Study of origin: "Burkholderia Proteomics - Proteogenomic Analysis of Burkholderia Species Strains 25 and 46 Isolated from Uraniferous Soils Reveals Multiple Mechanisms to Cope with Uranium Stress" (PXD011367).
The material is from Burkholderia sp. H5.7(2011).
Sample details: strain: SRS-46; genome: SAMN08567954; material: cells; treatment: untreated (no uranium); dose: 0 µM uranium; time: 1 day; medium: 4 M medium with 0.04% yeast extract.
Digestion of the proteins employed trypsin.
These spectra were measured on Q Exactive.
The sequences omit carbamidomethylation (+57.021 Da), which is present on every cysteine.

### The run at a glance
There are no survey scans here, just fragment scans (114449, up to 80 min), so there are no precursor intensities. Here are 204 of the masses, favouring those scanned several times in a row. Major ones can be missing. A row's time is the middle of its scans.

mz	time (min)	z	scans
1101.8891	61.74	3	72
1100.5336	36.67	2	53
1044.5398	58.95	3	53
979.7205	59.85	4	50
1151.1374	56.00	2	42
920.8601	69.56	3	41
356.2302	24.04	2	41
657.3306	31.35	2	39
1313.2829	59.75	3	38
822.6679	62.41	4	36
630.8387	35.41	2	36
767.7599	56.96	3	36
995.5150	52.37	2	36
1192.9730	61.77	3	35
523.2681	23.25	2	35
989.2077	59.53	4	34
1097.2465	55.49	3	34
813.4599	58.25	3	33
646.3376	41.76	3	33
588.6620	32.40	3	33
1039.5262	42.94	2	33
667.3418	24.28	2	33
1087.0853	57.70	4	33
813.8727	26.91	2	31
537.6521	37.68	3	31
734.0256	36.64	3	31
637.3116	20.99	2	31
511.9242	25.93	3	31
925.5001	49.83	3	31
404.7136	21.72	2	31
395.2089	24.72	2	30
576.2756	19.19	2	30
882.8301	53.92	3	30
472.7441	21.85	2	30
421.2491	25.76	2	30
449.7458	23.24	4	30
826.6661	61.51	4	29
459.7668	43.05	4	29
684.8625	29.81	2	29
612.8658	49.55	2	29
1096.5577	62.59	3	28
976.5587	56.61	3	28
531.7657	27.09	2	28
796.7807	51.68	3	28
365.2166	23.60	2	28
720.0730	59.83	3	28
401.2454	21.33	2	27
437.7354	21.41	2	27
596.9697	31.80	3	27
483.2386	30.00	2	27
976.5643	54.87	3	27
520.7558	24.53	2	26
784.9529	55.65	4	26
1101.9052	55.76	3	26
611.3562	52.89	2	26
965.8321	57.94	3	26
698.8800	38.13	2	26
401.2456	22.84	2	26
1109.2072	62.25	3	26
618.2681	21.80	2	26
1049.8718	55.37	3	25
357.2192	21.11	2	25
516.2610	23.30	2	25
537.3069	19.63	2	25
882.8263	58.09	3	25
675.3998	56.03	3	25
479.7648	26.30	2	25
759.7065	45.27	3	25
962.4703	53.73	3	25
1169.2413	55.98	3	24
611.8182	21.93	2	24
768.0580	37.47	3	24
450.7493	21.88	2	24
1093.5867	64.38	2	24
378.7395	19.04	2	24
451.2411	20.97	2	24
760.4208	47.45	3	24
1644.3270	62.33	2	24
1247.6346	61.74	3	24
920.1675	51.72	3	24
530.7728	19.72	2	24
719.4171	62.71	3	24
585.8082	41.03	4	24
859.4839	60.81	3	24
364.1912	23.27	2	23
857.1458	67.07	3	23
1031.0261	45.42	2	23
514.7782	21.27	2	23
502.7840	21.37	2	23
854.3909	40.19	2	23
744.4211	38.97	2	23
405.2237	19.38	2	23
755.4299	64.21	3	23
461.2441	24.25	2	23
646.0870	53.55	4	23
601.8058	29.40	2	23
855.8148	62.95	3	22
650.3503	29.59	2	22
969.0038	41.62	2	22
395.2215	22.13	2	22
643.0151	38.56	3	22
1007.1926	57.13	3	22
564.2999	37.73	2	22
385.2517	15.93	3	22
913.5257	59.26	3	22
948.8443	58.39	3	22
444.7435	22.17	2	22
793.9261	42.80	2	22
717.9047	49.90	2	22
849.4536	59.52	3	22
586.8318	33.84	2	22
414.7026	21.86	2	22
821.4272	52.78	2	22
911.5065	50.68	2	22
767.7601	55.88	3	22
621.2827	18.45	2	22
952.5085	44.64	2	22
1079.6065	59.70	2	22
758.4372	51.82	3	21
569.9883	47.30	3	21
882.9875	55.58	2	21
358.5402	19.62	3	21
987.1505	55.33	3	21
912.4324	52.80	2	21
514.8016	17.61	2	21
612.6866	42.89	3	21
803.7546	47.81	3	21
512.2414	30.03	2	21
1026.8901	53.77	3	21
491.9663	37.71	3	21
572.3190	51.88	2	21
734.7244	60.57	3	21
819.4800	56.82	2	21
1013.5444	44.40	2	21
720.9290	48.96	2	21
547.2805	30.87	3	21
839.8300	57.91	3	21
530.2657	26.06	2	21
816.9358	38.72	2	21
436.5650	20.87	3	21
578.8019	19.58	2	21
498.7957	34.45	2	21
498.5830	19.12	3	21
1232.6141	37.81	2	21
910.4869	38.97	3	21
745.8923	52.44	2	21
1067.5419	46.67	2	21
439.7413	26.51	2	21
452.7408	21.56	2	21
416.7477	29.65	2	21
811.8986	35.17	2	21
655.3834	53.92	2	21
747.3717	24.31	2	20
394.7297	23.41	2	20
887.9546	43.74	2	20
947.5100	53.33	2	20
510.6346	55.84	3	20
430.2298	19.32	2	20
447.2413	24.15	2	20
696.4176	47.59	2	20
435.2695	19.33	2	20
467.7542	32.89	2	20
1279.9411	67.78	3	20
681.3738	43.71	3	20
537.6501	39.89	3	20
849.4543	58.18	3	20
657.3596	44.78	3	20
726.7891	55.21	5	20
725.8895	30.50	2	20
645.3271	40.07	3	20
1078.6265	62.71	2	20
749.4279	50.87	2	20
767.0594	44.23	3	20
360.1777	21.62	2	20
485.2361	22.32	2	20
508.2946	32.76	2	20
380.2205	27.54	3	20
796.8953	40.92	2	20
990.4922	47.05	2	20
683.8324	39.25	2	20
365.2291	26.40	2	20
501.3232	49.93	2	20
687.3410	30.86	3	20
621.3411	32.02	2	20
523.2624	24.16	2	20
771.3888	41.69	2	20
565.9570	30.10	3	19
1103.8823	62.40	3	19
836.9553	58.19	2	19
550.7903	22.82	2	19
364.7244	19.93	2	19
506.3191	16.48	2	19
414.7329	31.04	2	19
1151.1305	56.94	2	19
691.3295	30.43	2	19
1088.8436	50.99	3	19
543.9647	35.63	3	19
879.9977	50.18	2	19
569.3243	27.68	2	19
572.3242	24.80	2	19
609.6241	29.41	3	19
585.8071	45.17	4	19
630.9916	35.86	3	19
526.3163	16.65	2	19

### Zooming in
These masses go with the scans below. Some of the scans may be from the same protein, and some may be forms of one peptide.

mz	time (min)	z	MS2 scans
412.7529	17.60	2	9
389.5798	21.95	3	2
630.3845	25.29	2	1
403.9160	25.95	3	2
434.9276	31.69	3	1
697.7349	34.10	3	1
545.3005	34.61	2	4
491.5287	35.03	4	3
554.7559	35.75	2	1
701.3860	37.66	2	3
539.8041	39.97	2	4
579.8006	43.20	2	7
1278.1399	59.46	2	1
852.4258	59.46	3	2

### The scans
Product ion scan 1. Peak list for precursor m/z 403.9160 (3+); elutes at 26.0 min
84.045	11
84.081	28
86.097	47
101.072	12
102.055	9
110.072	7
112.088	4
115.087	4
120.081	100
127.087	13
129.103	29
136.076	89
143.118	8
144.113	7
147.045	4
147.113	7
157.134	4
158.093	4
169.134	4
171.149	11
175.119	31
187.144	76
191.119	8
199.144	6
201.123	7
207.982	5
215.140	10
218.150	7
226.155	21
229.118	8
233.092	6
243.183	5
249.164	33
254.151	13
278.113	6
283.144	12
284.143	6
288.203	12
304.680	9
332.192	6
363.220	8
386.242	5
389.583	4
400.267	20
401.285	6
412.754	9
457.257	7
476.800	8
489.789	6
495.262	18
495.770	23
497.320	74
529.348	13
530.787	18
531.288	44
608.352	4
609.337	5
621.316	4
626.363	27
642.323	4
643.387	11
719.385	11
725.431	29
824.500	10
Matched peaks:
mz,ion
84.05,Imm-E-H2O
84.08,Imm-K-NH3
86.10,Imm-L/I
102.06,Imm-E
112.09,Imm-R-NH3
158.09,y1-NH3
175.12,y1
187.14,a2
215.14,b2
249.16,y4^2
304.68,y5-H2O^2
363.22,y6^2
386.24,b3
400.27,y3
412.75,y7^2
489.79,y8-NH3^2
497.32,y4
608.35,y5-H2O
609.34,y5-NH3
626.36,y5
725.43,y6
824.50,y7
Peptide candidates:
1. TLK[Carbamyl]VVEPPKR: 0.70
2. [Carbamyl]-TLKVVEPPKR: 0.20
Source protein: Electron transfer flavoprotein subunit beta (VL15_26675, A0A0J5ZHX1, Burkholderia cepacia)

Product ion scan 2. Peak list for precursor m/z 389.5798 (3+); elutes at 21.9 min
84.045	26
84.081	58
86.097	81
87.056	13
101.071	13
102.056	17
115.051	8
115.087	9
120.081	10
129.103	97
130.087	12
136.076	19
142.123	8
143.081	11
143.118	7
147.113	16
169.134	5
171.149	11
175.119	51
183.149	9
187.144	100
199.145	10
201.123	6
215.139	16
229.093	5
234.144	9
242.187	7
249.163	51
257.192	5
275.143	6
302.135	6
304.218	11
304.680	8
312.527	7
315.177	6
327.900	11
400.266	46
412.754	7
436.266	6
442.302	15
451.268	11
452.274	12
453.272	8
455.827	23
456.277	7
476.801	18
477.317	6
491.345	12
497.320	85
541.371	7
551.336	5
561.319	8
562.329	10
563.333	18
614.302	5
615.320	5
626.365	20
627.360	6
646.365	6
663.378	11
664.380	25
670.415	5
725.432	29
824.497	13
Matched peaks:
mz,ion
84.05,Imm-E-H2O
84.08,Imm-K-NH3
86.10,Imm-L/I
102.06,Imm-E
171.15,int. VV-CO
175.12,y1
187.14,a2
199.15,int. VV
215.14,b2
242.19,int. LK
249.16,y4^2
304.68,y5-H2O^2
400.27,y3
412.75,y7^2
442.30,b4
476.80,y8^2
497.32,y4
541.37,b5
626.37,y5
670.42,b6
725.43,y6
824.50,y7
Peptide candidates:
1. TLKVVEPPKR: 0.99
Source protein: Electron transfer flavoprotein subunit beta (VL15_26675, A0A0J5ZHX1, Burkholderia cepacia)

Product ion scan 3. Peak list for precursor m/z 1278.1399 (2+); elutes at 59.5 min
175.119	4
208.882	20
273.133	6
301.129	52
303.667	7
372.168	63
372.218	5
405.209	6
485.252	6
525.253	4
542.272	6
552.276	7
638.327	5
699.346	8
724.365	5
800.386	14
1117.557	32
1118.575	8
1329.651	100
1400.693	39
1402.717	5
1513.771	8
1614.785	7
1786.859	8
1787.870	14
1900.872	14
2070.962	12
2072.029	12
Matched peaks:
mz,ion
175.12,y1
273.13,a2
301.13,b2
372.17,b3
405.21,y3
485.25,b4
525.25,b5-NH3
542.27,b5
552.28,y4
638.33,b6-NH3
699.35,y5
800.39,y6
1117.56,y9
1329.65,y11
1400.69,y12
1513.77,y13
1614.79,y14
1786.86,y16
1787.87,y16 iso1
1900.87,y17
Peptide candidates:
1. NWAIGLNGDTLAPDGFLTFFTER: 0.99
Source protein: Uncharacterized protein (WS90_26100, A0A104A7F0, Burkholderia cepacia)

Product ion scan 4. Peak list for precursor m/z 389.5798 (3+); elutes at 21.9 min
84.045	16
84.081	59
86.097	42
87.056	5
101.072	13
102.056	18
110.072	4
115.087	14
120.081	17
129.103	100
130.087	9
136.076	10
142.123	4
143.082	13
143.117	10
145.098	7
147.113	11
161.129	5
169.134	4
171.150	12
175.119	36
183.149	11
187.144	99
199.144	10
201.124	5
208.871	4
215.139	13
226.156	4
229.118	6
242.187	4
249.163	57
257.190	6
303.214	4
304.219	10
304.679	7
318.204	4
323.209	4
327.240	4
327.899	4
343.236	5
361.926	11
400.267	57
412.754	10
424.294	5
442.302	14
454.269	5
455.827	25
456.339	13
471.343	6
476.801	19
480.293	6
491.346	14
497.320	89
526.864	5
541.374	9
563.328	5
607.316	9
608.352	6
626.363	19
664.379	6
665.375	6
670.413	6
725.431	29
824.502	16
Same precursor as scan 2 and at about the same time. The peaks in common include that scan's y3, y4, y4^2, y5, y6, y7, y7^2 and y8^2.
Matched peaks:
mz,ion
84.05,Imm-E-H2O
84.08,Imm-K-NH3
86.10,Imm-L/I
102.06,Imm-E
171.15,int. VV-CO
175.12,y1
187.14,a2
199.14,int. VV
201.12,int. VE-CO
215.14,b2
226.16,int. PK
229.12,int. VE
242.19,int. LK
249.16,y4^2
303.21,y2
304.68,y5-H2O^2
318.20,y8^3
323.21,int. PPK
327.24,int. KVV
343.24,b3
400.27,y3
412.75,y7^2
424.29,b4-H2O
442.30,b4
476.80,y8^2
480.29,y4-NH3
497.32,y4
541.37,b5
608.35,y5-H2O
626.36,y5
670.41,b6
725.43,y6
824.50,y7
Peptide candidates:
1. TLKVVEPPKR: 0.99
Source protein: Electron transfer flavoprotein subunit beta (VL15_26675, A0A0J5ZHX1, Burkholderia cepacia)

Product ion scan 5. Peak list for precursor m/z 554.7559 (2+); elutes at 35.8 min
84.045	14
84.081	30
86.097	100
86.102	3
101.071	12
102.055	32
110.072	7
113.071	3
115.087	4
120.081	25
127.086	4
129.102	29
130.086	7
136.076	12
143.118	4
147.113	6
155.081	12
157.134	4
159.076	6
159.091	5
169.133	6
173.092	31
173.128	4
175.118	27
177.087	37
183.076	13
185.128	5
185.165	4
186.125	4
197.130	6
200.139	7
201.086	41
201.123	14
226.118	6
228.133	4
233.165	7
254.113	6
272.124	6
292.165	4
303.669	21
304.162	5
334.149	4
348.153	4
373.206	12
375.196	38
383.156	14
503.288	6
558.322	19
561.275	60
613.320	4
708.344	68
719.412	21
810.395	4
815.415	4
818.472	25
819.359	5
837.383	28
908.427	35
Matched peaks:
mz,ion
84.05,Imm-E-H2O
102.06,a1
120.08,Imm-F
159.09,Imm-W
173.09,a2
175.12,y1
183.08,b2-H2O
201.09,b2
254.11,b3-H2O
272.12,b3
304.16,y2
348.15,int. AEF
375.20,y3
383.16,b4-H2O
561.28,y4
708.34,y5
837.38,y6
908.43,y7
Peptide candidates:
1. EAAEFWAER: 0.99
Source protein: Barstar family protein (DM43_2449, A0AA89CE75, Burkholderia cepacia)

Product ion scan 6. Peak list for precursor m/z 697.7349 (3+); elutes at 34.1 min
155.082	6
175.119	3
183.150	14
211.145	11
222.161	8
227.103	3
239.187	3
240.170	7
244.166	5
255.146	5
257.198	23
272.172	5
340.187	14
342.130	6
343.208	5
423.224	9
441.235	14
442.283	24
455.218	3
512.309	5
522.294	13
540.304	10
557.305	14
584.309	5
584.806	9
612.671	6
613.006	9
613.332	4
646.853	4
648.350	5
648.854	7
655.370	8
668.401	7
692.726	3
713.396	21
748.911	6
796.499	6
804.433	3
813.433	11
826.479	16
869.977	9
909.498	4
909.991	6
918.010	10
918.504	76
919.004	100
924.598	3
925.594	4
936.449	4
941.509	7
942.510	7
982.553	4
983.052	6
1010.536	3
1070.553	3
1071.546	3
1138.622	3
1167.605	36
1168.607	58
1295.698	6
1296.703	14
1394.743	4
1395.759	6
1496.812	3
Matched peaks:
mz,ion
175.12,y1
239.19,b2-H2O
240.17,b2-NH3
255.15,y2-NH3
257.20,b2
272.17,y2
340.19,int. PLE
342.13,int. PED
343.21,y3
441.24,int. PLET
442.28,y4
455.22,int. PEDL
540.30,int. PLETV
557.31,y5
584.31,y11^2
648.35,y12^2
648.85,y12^2 iso1
668.40,int. PLETVK
713.40,y7
796.50,b7
826.48,y8
909.50,y17-NH3^2
918.01,y17^2
924.60,b8
941.51,y9
942.51,y9 iso1
1070.55,y10
1167.61,y11
1295.70,y12
Peptide candidates:
1. KKPLETVKPEDLGVDVAPR: 0.99
Source protein: Electron transfer flavoprotein subunit beta (VL15_26675, A0A0J5ZHX1, Burkholderia cepacia)

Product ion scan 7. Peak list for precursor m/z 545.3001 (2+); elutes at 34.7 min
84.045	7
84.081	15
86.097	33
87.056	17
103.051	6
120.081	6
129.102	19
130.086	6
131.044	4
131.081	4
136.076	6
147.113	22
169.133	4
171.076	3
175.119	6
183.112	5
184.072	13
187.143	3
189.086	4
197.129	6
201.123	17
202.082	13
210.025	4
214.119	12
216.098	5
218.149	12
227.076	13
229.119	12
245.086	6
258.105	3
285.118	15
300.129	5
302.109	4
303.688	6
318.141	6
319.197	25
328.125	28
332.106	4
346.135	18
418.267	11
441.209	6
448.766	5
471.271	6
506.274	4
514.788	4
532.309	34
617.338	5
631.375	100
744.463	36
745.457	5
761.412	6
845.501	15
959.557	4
Matched peaks:
mz,ion
84.08,Imm-K-NH3
86.10,Imm-L/I
87.06,Imm-N
103.05,a1
129.10,y1-H2O
130.09,y1-NH3
131.04,b1
147.11,y1
201.12,y2-NH3
214.12,int. VN
216.10,int. NT
218.15,y2
227.08,b2-H2O
245.09,b2
318.14,a3
319.20,y3
328.13,b3-H2O
346.14,b3
418.27,y4
441.21,b4-H2O
471.27,y9-H2O^2
532.31,y5
631.38,y6
744.46,y7
845.50,y8
959.56,y9
Peptide candidates:
1. [Carbamyl]-SNTLVNVTAK: 0.90
Source protein: Uncharacterized protein (WS90_26100, A0A104A7F0, Burkholderia cepacia)

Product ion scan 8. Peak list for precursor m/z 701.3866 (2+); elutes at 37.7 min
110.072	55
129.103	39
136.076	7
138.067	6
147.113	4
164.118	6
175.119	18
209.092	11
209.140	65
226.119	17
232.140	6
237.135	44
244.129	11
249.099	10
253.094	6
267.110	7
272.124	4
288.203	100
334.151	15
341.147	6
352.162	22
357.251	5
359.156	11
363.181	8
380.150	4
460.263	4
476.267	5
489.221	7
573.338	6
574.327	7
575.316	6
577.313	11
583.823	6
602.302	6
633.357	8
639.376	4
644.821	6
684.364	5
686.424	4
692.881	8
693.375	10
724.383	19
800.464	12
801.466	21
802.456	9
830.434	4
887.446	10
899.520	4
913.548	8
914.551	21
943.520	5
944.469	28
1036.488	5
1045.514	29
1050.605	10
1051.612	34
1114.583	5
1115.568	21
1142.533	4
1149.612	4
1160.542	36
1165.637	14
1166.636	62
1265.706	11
Matched peaks:
mz,ion
175.12,y1
288.20,y2
334.15,b2
573.34,y4
686.42,y5
692.88,parent-NH3^2
1050.61,y9-H2O
1114.58,b9
Peptide candidates:
1. WFPIDGIERLR: 0.95
Source protein: NUDIX domain protein (DM43_1230, A0AA88YU33, Burkholderia cepacia)

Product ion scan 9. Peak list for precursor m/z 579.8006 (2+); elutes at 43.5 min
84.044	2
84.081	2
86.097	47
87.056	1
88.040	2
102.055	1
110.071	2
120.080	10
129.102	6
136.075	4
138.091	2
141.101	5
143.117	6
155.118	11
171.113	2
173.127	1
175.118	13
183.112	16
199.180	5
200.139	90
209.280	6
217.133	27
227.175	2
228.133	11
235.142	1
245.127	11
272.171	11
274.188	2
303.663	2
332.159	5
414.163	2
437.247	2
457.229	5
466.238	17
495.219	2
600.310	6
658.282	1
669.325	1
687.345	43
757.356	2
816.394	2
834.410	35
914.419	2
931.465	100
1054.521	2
Matched peaks:
mz,ion
86.10,Imm-L/I
87.06,a1
120.08,Imm-F
136.08,Imm-Y
175.12,y1
200.14,a2
217.13,int. PF-CO
228.13,b2
245.13,int. PF
274.19,y2
332.16,int. PFS
414.16,int. SYY
437.25,y3
457.23,y7-H2O^2
466.24,y7^2
495.22,int. PFSY
600.31,y4
658.28,int. PFSYY
669.33,y5-H2O
687.35,y5
757.36,int. PFSYYV
816.39,y6-H2O
834.41,y6
931.47,y7
Peptide candidates:
1. NLPFSYYVR: 0.99
Source protein: Uncharacterized protein (WS90_26100, A0A104A7F0, Burkholderia cepacia)

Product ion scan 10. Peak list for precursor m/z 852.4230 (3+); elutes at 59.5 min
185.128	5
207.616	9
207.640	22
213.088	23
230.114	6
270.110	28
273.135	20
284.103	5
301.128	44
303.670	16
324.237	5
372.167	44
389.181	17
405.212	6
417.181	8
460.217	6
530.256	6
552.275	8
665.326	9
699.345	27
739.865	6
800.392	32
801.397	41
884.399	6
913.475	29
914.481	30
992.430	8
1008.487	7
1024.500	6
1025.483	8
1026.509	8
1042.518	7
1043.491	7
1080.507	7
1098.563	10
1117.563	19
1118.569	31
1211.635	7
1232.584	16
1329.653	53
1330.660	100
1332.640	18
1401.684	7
Same neutral mass as scan 3, in a different charge state and at about the same time. Shared peaks include that scan's b2, b3, y3, y4, y5, y6, y9 and y11.
Matched peaks:
mz,ion
185.13,int. AI
213.09,int. PD
270.11,int. PDG
273.14,a2
284.10,b2-NH3
301.13,b2
372.17,b3
405.21,y3
530.26,int. PDGFL
552.28,y4
665.33,y11^2
699.35,y5
800.39,y6
913.48,y7
914.48,y7 iso1
1117.56,y9
1232.58,y10
1329.65,y11
Peptide candidates:
1. NWAIGLNGDTLAPDGFLTFFTER: 0.90
Source protein: Uncharacterized protein (WS90_26100, A0A104A7F0, Burkholderia cepacia)

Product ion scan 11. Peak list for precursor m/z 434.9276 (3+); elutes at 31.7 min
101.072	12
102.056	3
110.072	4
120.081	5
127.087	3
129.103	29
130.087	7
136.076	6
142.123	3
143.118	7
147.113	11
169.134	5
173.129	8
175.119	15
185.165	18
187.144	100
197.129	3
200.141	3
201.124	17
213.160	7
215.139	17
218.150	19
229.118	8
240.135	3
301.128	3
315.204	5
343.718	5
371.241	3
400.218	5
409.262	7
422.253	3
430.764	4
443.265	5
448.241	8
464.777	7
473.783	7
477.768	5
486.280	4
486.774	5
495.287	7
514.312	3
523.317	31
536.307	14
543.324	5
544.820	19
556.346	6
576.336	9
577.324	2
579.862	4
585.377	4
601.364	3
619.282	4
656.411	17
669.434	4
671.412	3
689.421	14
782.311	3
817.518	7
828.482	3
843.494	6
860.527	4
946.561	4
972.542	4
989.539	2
Matched peaks:
mz,ion
102.06,Imm-E
129.10,y1-H2O
130.09,y1-NH3
147.11,y1
185.17,int. LV-CO
187.14,a2
197.13,b2-H2O
200.14,y2-H2O
201.12,y2-NH3
213.16,int. LV
215.14,b2
218.15,y2
229.12,int. VE
400.22,int. VEK[Carbamyl]
422.25,y7-NH3^2
430.76,y7^2
448.24,y4
486.28,y8-H2O^2
486.77,y8-NH3^2
495.29,y8^2
536.31,y9-NH3^2
544.82,y9^2
576.34,y5
601.36,y10^2
671.41,y6-H2O
689.42,y6
843.49,y7-NH3
860.53,y7
972.54,y8-NH3
Peptide candidates:
1. TLVEK[Carbamyl]LKTEAK: 0.65
2. [Carbamyl]-TLVEKLKTEAK: 0.05
3. anything else: 0.30
Source protein: Electron transfer flavoprotein subunit beta (VL15_26675, A0A0J5ZHX1, Burkholderia cepacia), if the peptide is right

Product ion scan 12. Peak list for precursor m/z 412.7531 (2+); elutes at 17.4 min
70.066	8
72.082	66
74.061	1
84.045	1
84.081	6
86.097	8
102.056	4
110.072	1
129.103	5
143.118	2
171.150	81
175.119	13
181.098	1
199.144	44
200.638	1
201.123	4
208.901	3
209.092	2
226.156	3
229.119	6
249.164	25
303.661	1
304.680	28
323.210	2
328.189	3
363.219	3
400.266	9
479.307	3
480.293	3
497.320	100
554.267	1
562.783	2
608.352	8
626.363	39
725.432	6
Relative to scan 2, this peptide measures about 342.23 Da lighter. Recurring here: that scan's y1, y3, y4, y4^2, y5 and y6. Shifted by that mass: scan 2's b5 to 199.14 (b2 here), b6 to 328.19 (b3 here).
Matched peaks:
mz,ion
70.07,Imm-P
72.08,Imm-V
84.05,Imm-E-H2O
84.08,Imm-K-NH3
102.06,Imm-E
171.15,a2
175.12,y1
199.14,b2
201.12,int. VE-CO
226.16,int. PK
229.12,int. VE
249.16,y4^2
304.68,y5-H2O^2
323.21,int. PPK
328.19,b3
363.22,y6^2
400.27,y3
479.31,y4-H2O
480.29,y4-NH3
497.32,y4
608.35,y5-H2O
626.36,y5
725.43,y6
Peptide candidates:
1. VVEPPKR: 0.99
Source protein: Electron transfer flavoprotein subunit beta (VL15_26675, A0A0J5ZHX1, Burkholderia cepacia)

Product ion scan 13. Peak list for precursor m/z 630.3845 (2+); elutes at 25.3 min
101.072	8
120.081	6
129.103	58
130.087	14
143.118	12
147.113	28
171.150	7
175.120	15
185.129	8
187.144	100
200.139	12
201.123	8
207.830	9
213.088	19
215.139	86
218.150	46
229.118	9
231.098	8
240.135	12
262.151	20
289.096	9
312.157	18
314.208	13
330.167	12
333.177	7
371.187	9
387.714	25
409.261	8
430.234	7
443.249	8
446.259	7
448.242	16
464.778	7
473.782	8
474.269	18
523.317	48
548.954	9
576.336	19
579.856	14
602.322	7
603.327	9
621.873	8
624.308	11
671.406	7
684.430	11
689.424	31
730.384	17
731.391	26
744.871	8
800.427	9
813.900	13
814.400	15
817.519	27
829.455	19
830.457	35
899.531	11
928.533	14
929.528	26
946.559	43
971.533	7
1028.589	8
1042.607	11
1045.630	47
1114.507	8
Matched peaks:
mz,ion
129.10,y1-H2O
130.09,y1-NH3
147.11,y1
187.14,a2
200.14,y2-H2O
201.12,y2-NH3
213.09,int. TE-H2O
215.14,b2
218.15,y2
229.12,int. VE
231.10,int. TE
314.21,b3
330.17,y3-NH3
409.26,y7^2
430.23,y4-H2O
443.25,b4
448.24,y4
464.78,y8-H2O^2
473.78,y8^2
523.32,y9^2
576.34,y5
579.86,y10^2
621.87,parent-NH3^2
671.41,y6-H2O
684.43,b6
689.42,y6
817.52,y7
929.53,y8-NH3
946.56,y8
1042.61,b9
1045.63,y9
Peptide candidates:
1. TLVEKLKTEAK: 0.99
Source protein: Electron transfer flavoprotein subunit beta (VL15_26675, A0A0J5ZHX1, Burkholderia cepacia)

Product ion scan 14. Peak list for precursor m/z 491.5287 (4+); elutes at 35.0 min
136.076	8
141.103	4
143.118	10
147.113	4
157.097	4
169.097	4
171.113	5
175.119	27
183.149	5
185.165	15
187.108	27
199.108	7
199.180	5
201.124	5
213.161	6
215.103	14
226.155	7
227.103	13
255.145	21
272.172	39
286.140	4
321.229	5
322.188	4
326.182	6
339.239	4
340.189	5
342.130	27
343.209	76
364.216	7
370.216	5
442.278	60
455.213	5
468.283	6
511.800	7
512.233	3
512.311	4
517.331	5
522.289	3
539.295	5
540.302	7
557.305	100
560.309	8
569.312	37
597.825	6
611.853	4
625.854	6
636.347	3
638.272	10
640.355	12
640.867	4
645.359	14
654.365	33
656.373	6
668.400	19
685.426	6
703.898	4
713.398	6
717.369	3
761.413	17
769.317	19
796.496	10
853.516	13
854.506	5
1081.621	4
Against scan 6, the neutral mass is about 128.10 Da lighter. Shared peaks include scan 6's y1, y2, y3, y4, y5 and y7. Moved by the same mass: that scan's b7 to 668.40 (b6 here), b8 to 796.50 (b7 here).
Matched peaks:
mz,ion
141.10,int. AP-CO
143.12,int. LG-CO
157.10,int. GV
169.10,int. AP
171.11,int. LG
175.12,y1
187.11,int. VD-CO
199.11,int. PE-CO
201.12,int. TV
215.10,int. VD
226.16,b2
227.10,int. PE
255.15,y2-NH3
272.17,y2
286.14,int. DLG
321.23,b3-H2O
326.18,y3-NH3
339.24,b3
340.19,int. PLE
342.13,int. PED
343.21,y3
442.28,y4
455.21,int. PEDL
468.28,b4
511.80,b9^2
512.23,int. PEDLG
539.30,y5-H2O
540.30,int. PLETV
557.31,y5
560.31,b10-H2O^2
569.31,b10^2
625.85,b11^2
645.36,b12-H2O^2
654.37,b12^2
656.37,y6
668.40,b6
703.90,b13^2
713.40,y7
761.41,b14^2
796.50,b7
Peptide candidates:
1. KPLETVKPEDLGVDVAPR: 0.99
Source protein: Electron transfer flavoprotein subunit beta (VL15_26675, A0A0J5ZHX1, Burkholderia cepacia)

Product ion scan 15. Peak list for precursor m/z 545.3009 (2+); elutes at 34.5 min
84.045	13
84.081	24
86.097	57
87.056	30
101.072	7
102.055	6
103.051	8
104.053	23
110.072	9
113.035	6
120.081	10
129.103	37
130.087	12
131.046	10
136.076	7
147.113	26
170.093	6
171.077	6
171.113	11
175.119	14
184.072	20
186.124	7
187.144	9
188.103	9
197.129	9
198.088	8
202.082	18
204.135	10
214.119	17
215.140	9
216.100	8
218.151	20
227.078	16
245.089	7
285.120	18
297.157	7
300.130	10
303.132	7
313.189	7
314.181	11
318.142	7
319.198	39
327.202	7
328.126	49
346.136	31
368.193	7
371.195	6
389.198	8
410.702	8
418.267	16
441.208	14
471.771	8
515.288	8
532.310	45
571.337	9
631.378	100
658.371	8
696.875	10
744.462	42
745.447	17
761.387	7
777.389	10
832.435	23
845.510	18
The same precursor as scan 7 and at about the same time. The peaks in common include that scan's y1, y2, y3, y4, y5, y6, y7 and y8.
Matched peaks:
mz,ion
84.08,Imm-K-NH3
86.10,Imm-L/I
87.06,Imm-N
103.05,a1
129.10,y1-H2O
130.09,y1-NH3
131.05,b1
147.11,y1
186.12,int. VN-CO
187.14,int. TL-CO
188.10,int. NT-CO
197.13,int. TL-H2O
198.09,int. NT-H2O
214.12,int. VN
215.14,int. TL
216.10,int. NT
218.15,y2
227.08,b2-H2O
245.09,b2
313.19,int. VNV
318.14,a3
319.20,y3
327.20,int. LVN
328.13,b3-H2O
346.14,b3
418.27,y4
441.21,b4-H2O
471.77,y9-NH3^2
515.29,y5-NH3
532.31,y5
631.38,y6
744.46,y7
845.51,y8
Peptide candidates:
1. [Carbamyl]-SNTLVNVTAK: 0.90
Source protein: Uncharacterized protein (WS90_26100, A0A104A7F0, Burkholderia cepacia)

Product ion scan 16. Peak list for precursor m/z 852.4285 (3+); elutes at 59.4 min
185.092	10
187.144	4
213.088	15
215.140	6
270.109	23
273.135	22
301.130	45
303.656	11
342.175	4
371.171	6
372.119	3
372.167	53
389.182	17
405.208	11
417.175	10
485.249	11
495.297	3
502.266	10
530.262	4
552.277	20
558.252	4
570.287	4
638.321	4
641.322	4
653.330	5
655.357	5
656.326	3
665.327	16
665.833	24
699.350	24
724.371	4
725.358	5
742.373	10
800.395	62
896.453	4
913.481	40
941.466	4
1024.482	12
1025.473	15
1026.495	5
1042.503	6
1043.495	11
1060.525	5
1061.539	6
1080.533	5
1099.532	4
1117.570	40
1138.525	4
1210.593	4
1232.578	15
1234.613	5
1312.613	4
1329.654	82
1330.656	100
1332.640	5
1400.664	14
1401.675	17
The same neutral mass as scan 3, at another charge and at about the same time. Recurring here: scan 3's b4, y3, y4, y5, y6, y9, y11 and y12.
Matched peaks:
mz,ion
185.09,int. PD-CO
187.14,int. TL-CO
213.09,int. PD
215.14,int. TL
270.11,int. PDG
273.14,a2
301.13,b2
342.18,int. GLNG
372.17,b3
405.21,y3
417.18,int. PDGF
485.25,b4
530.26,int. PDGFL
552.28,y4
638.32,b6-NH3
655.36,b6
656.33,y11-H2O^2
665.33,y11^2
665.83,y11^2 iso1
699.35,y5
800.40,y6
896.45,y7-NH3
913.48,y7
941.47,b9
1024.48,b10-H2O
1025.47,b10-NH3
1042.50,b10
1060.53,y8
1117.57,y9
1232.58,y10
1312.61,y11-NH3
1329.65,y11
1330.66,y11 iso1
1400.66,y12
1401.68,y12 iso1
Peptide candidates:
1. NWAIGLNGDTLAPDGFLTFFTER: 0.99
Source protein: Uncharacterized protein (WS90_26100, A0A104A7F0, Burkholderia cepacia)

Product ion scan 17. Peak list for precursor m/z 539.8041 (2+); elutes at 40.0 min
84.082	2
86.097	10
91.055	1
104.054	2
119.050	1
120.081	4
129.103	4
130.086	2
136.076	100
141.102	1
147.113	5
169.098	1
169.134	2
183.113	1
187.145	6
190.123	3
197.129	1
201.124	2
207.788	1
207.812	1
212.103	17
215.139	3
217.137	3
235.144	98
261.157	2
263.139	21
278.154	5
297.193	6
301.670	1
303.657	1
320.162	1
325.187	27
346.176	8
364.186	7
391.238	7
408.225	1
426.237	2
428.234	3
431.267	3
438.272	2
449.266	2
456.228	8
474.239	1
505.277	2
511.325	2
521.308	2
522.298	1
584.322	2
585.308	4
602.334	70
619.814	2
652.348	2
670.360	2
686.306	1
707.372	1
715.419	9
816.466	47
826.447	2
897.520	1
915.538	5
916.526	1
Matched peaks:
mz,ion
84.08,Imm-K-NH3
86.10,Imm-L/I
104.05,Imm-M
129.10,y1-H2O
130.09,y1-NH3
136.08,Imm-Y
147.11,y1
183.11,int. VT-H2O
187.15,int. TL-CO
197.13,int. TL-H2O
201.12,int. VT
212.10,int. PN
215.14,int. TL
235.14,a2
263.14,b2
278.15,y2
301.67,y5^2
325.19,int. LPN
346.18,b3-H2O
364.19,b3
391.24,y3
426.24,int. TLPN
438.27,int. LPNI
449.27,y8-H2O^2
456.23,int. PNIM
505.28,y4
585.31,y5-NH3
602.33,y5
670.36,b6-H2O
715.42,y6
816.47,y7
897.52,y8-H2O
915.54,y8
Peptide candidates:
1. YVTLPNIMK: 0.99
Source protein: Electron transfer flavoprotein subunit beta (VL15_26675, A0A0J5ZHX1, Burkholderia cepacia)

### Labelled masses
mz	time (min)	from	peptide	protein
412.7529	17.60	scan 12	VVEPPKR	Electron transfer flavoprotein subunit beta (A0A0J5ZHX1)
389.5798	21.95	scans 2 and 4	TLKVVEPPKR	Electron transfer flavoprotein subunit beta (A0A0J5ZHX1)
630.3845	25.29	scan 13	TLVEKLKTEAK	Electron transfer flavoprotein subunit beta (A0A0J5ZHX1)
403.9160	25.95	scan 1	TLK[Carbamyl]VVEPPKR (site uncertain)	Electron transfer flavoprotein subunit beta (A0A0J5ZHX1)
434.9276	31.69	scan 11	TLVEK[Carbamyl]LKTEAK (uncertain)	Electron transfer flavoprotein subunit beta (A0A0J5ZHX1), if the peptide is right
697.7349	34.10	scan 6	KKPLETVKPEDLGVDVAPR	Electron transfer flavoprotein subunit beta (A0A0J5ZHX1)
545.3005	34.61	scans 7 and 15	[Carbamyl]-SNTLVNVTAK	Uncharacterized protein (A0A104A7F0)
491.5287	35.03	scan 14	KPLETVKPEDLGVDVAPR	Electron transfer flavoprotein subunit beta (A0A0J5ZHX1)
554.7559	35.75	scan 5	EAAEFWAER	Barstar family protein (A0AA89CE75)
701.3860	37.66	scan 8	WFPIDGIERLR	NUDIX domain protein (A0AA88YU33)
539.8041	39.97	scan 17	YVTLPNIMK	Electron transfer flavoprotein subunit beta (A0A0J5ZHX1)
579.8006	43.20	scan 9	NLPFSYYVR	Uncharacterized protein (A0A104A7F0)
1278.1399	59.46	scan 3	NWAIGLNGDTLAPDGFLTFFTER	Uncharacterized protein (A0A104A7F0)
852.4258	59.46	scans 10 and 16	NWAIGLNGDTLAPDGFLTFFTER	Uncharacterized protein (A0A104A7F0)

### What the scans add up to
- Scans 1, 2, 4, 6, 12, 13, 14 and 17: 6 peptides of Electron transfer flavoprotein subunit beta (VL15_26675, A0A0J5ZHX1, Burkholderia cepacia). These scans cover residues 185-193, 196-214, 217-226 and 237-247 of its 249 residues. Scan 11 may belong here too.
- Scans 3, 7, 9, 10, 15 and 16: 3 peptides of Uncharacterized protein (WS90_26100, A0A104A7F0, Burkholderia cepacia). These scans cover residues 2-11 and 31-62 of its 167 residues.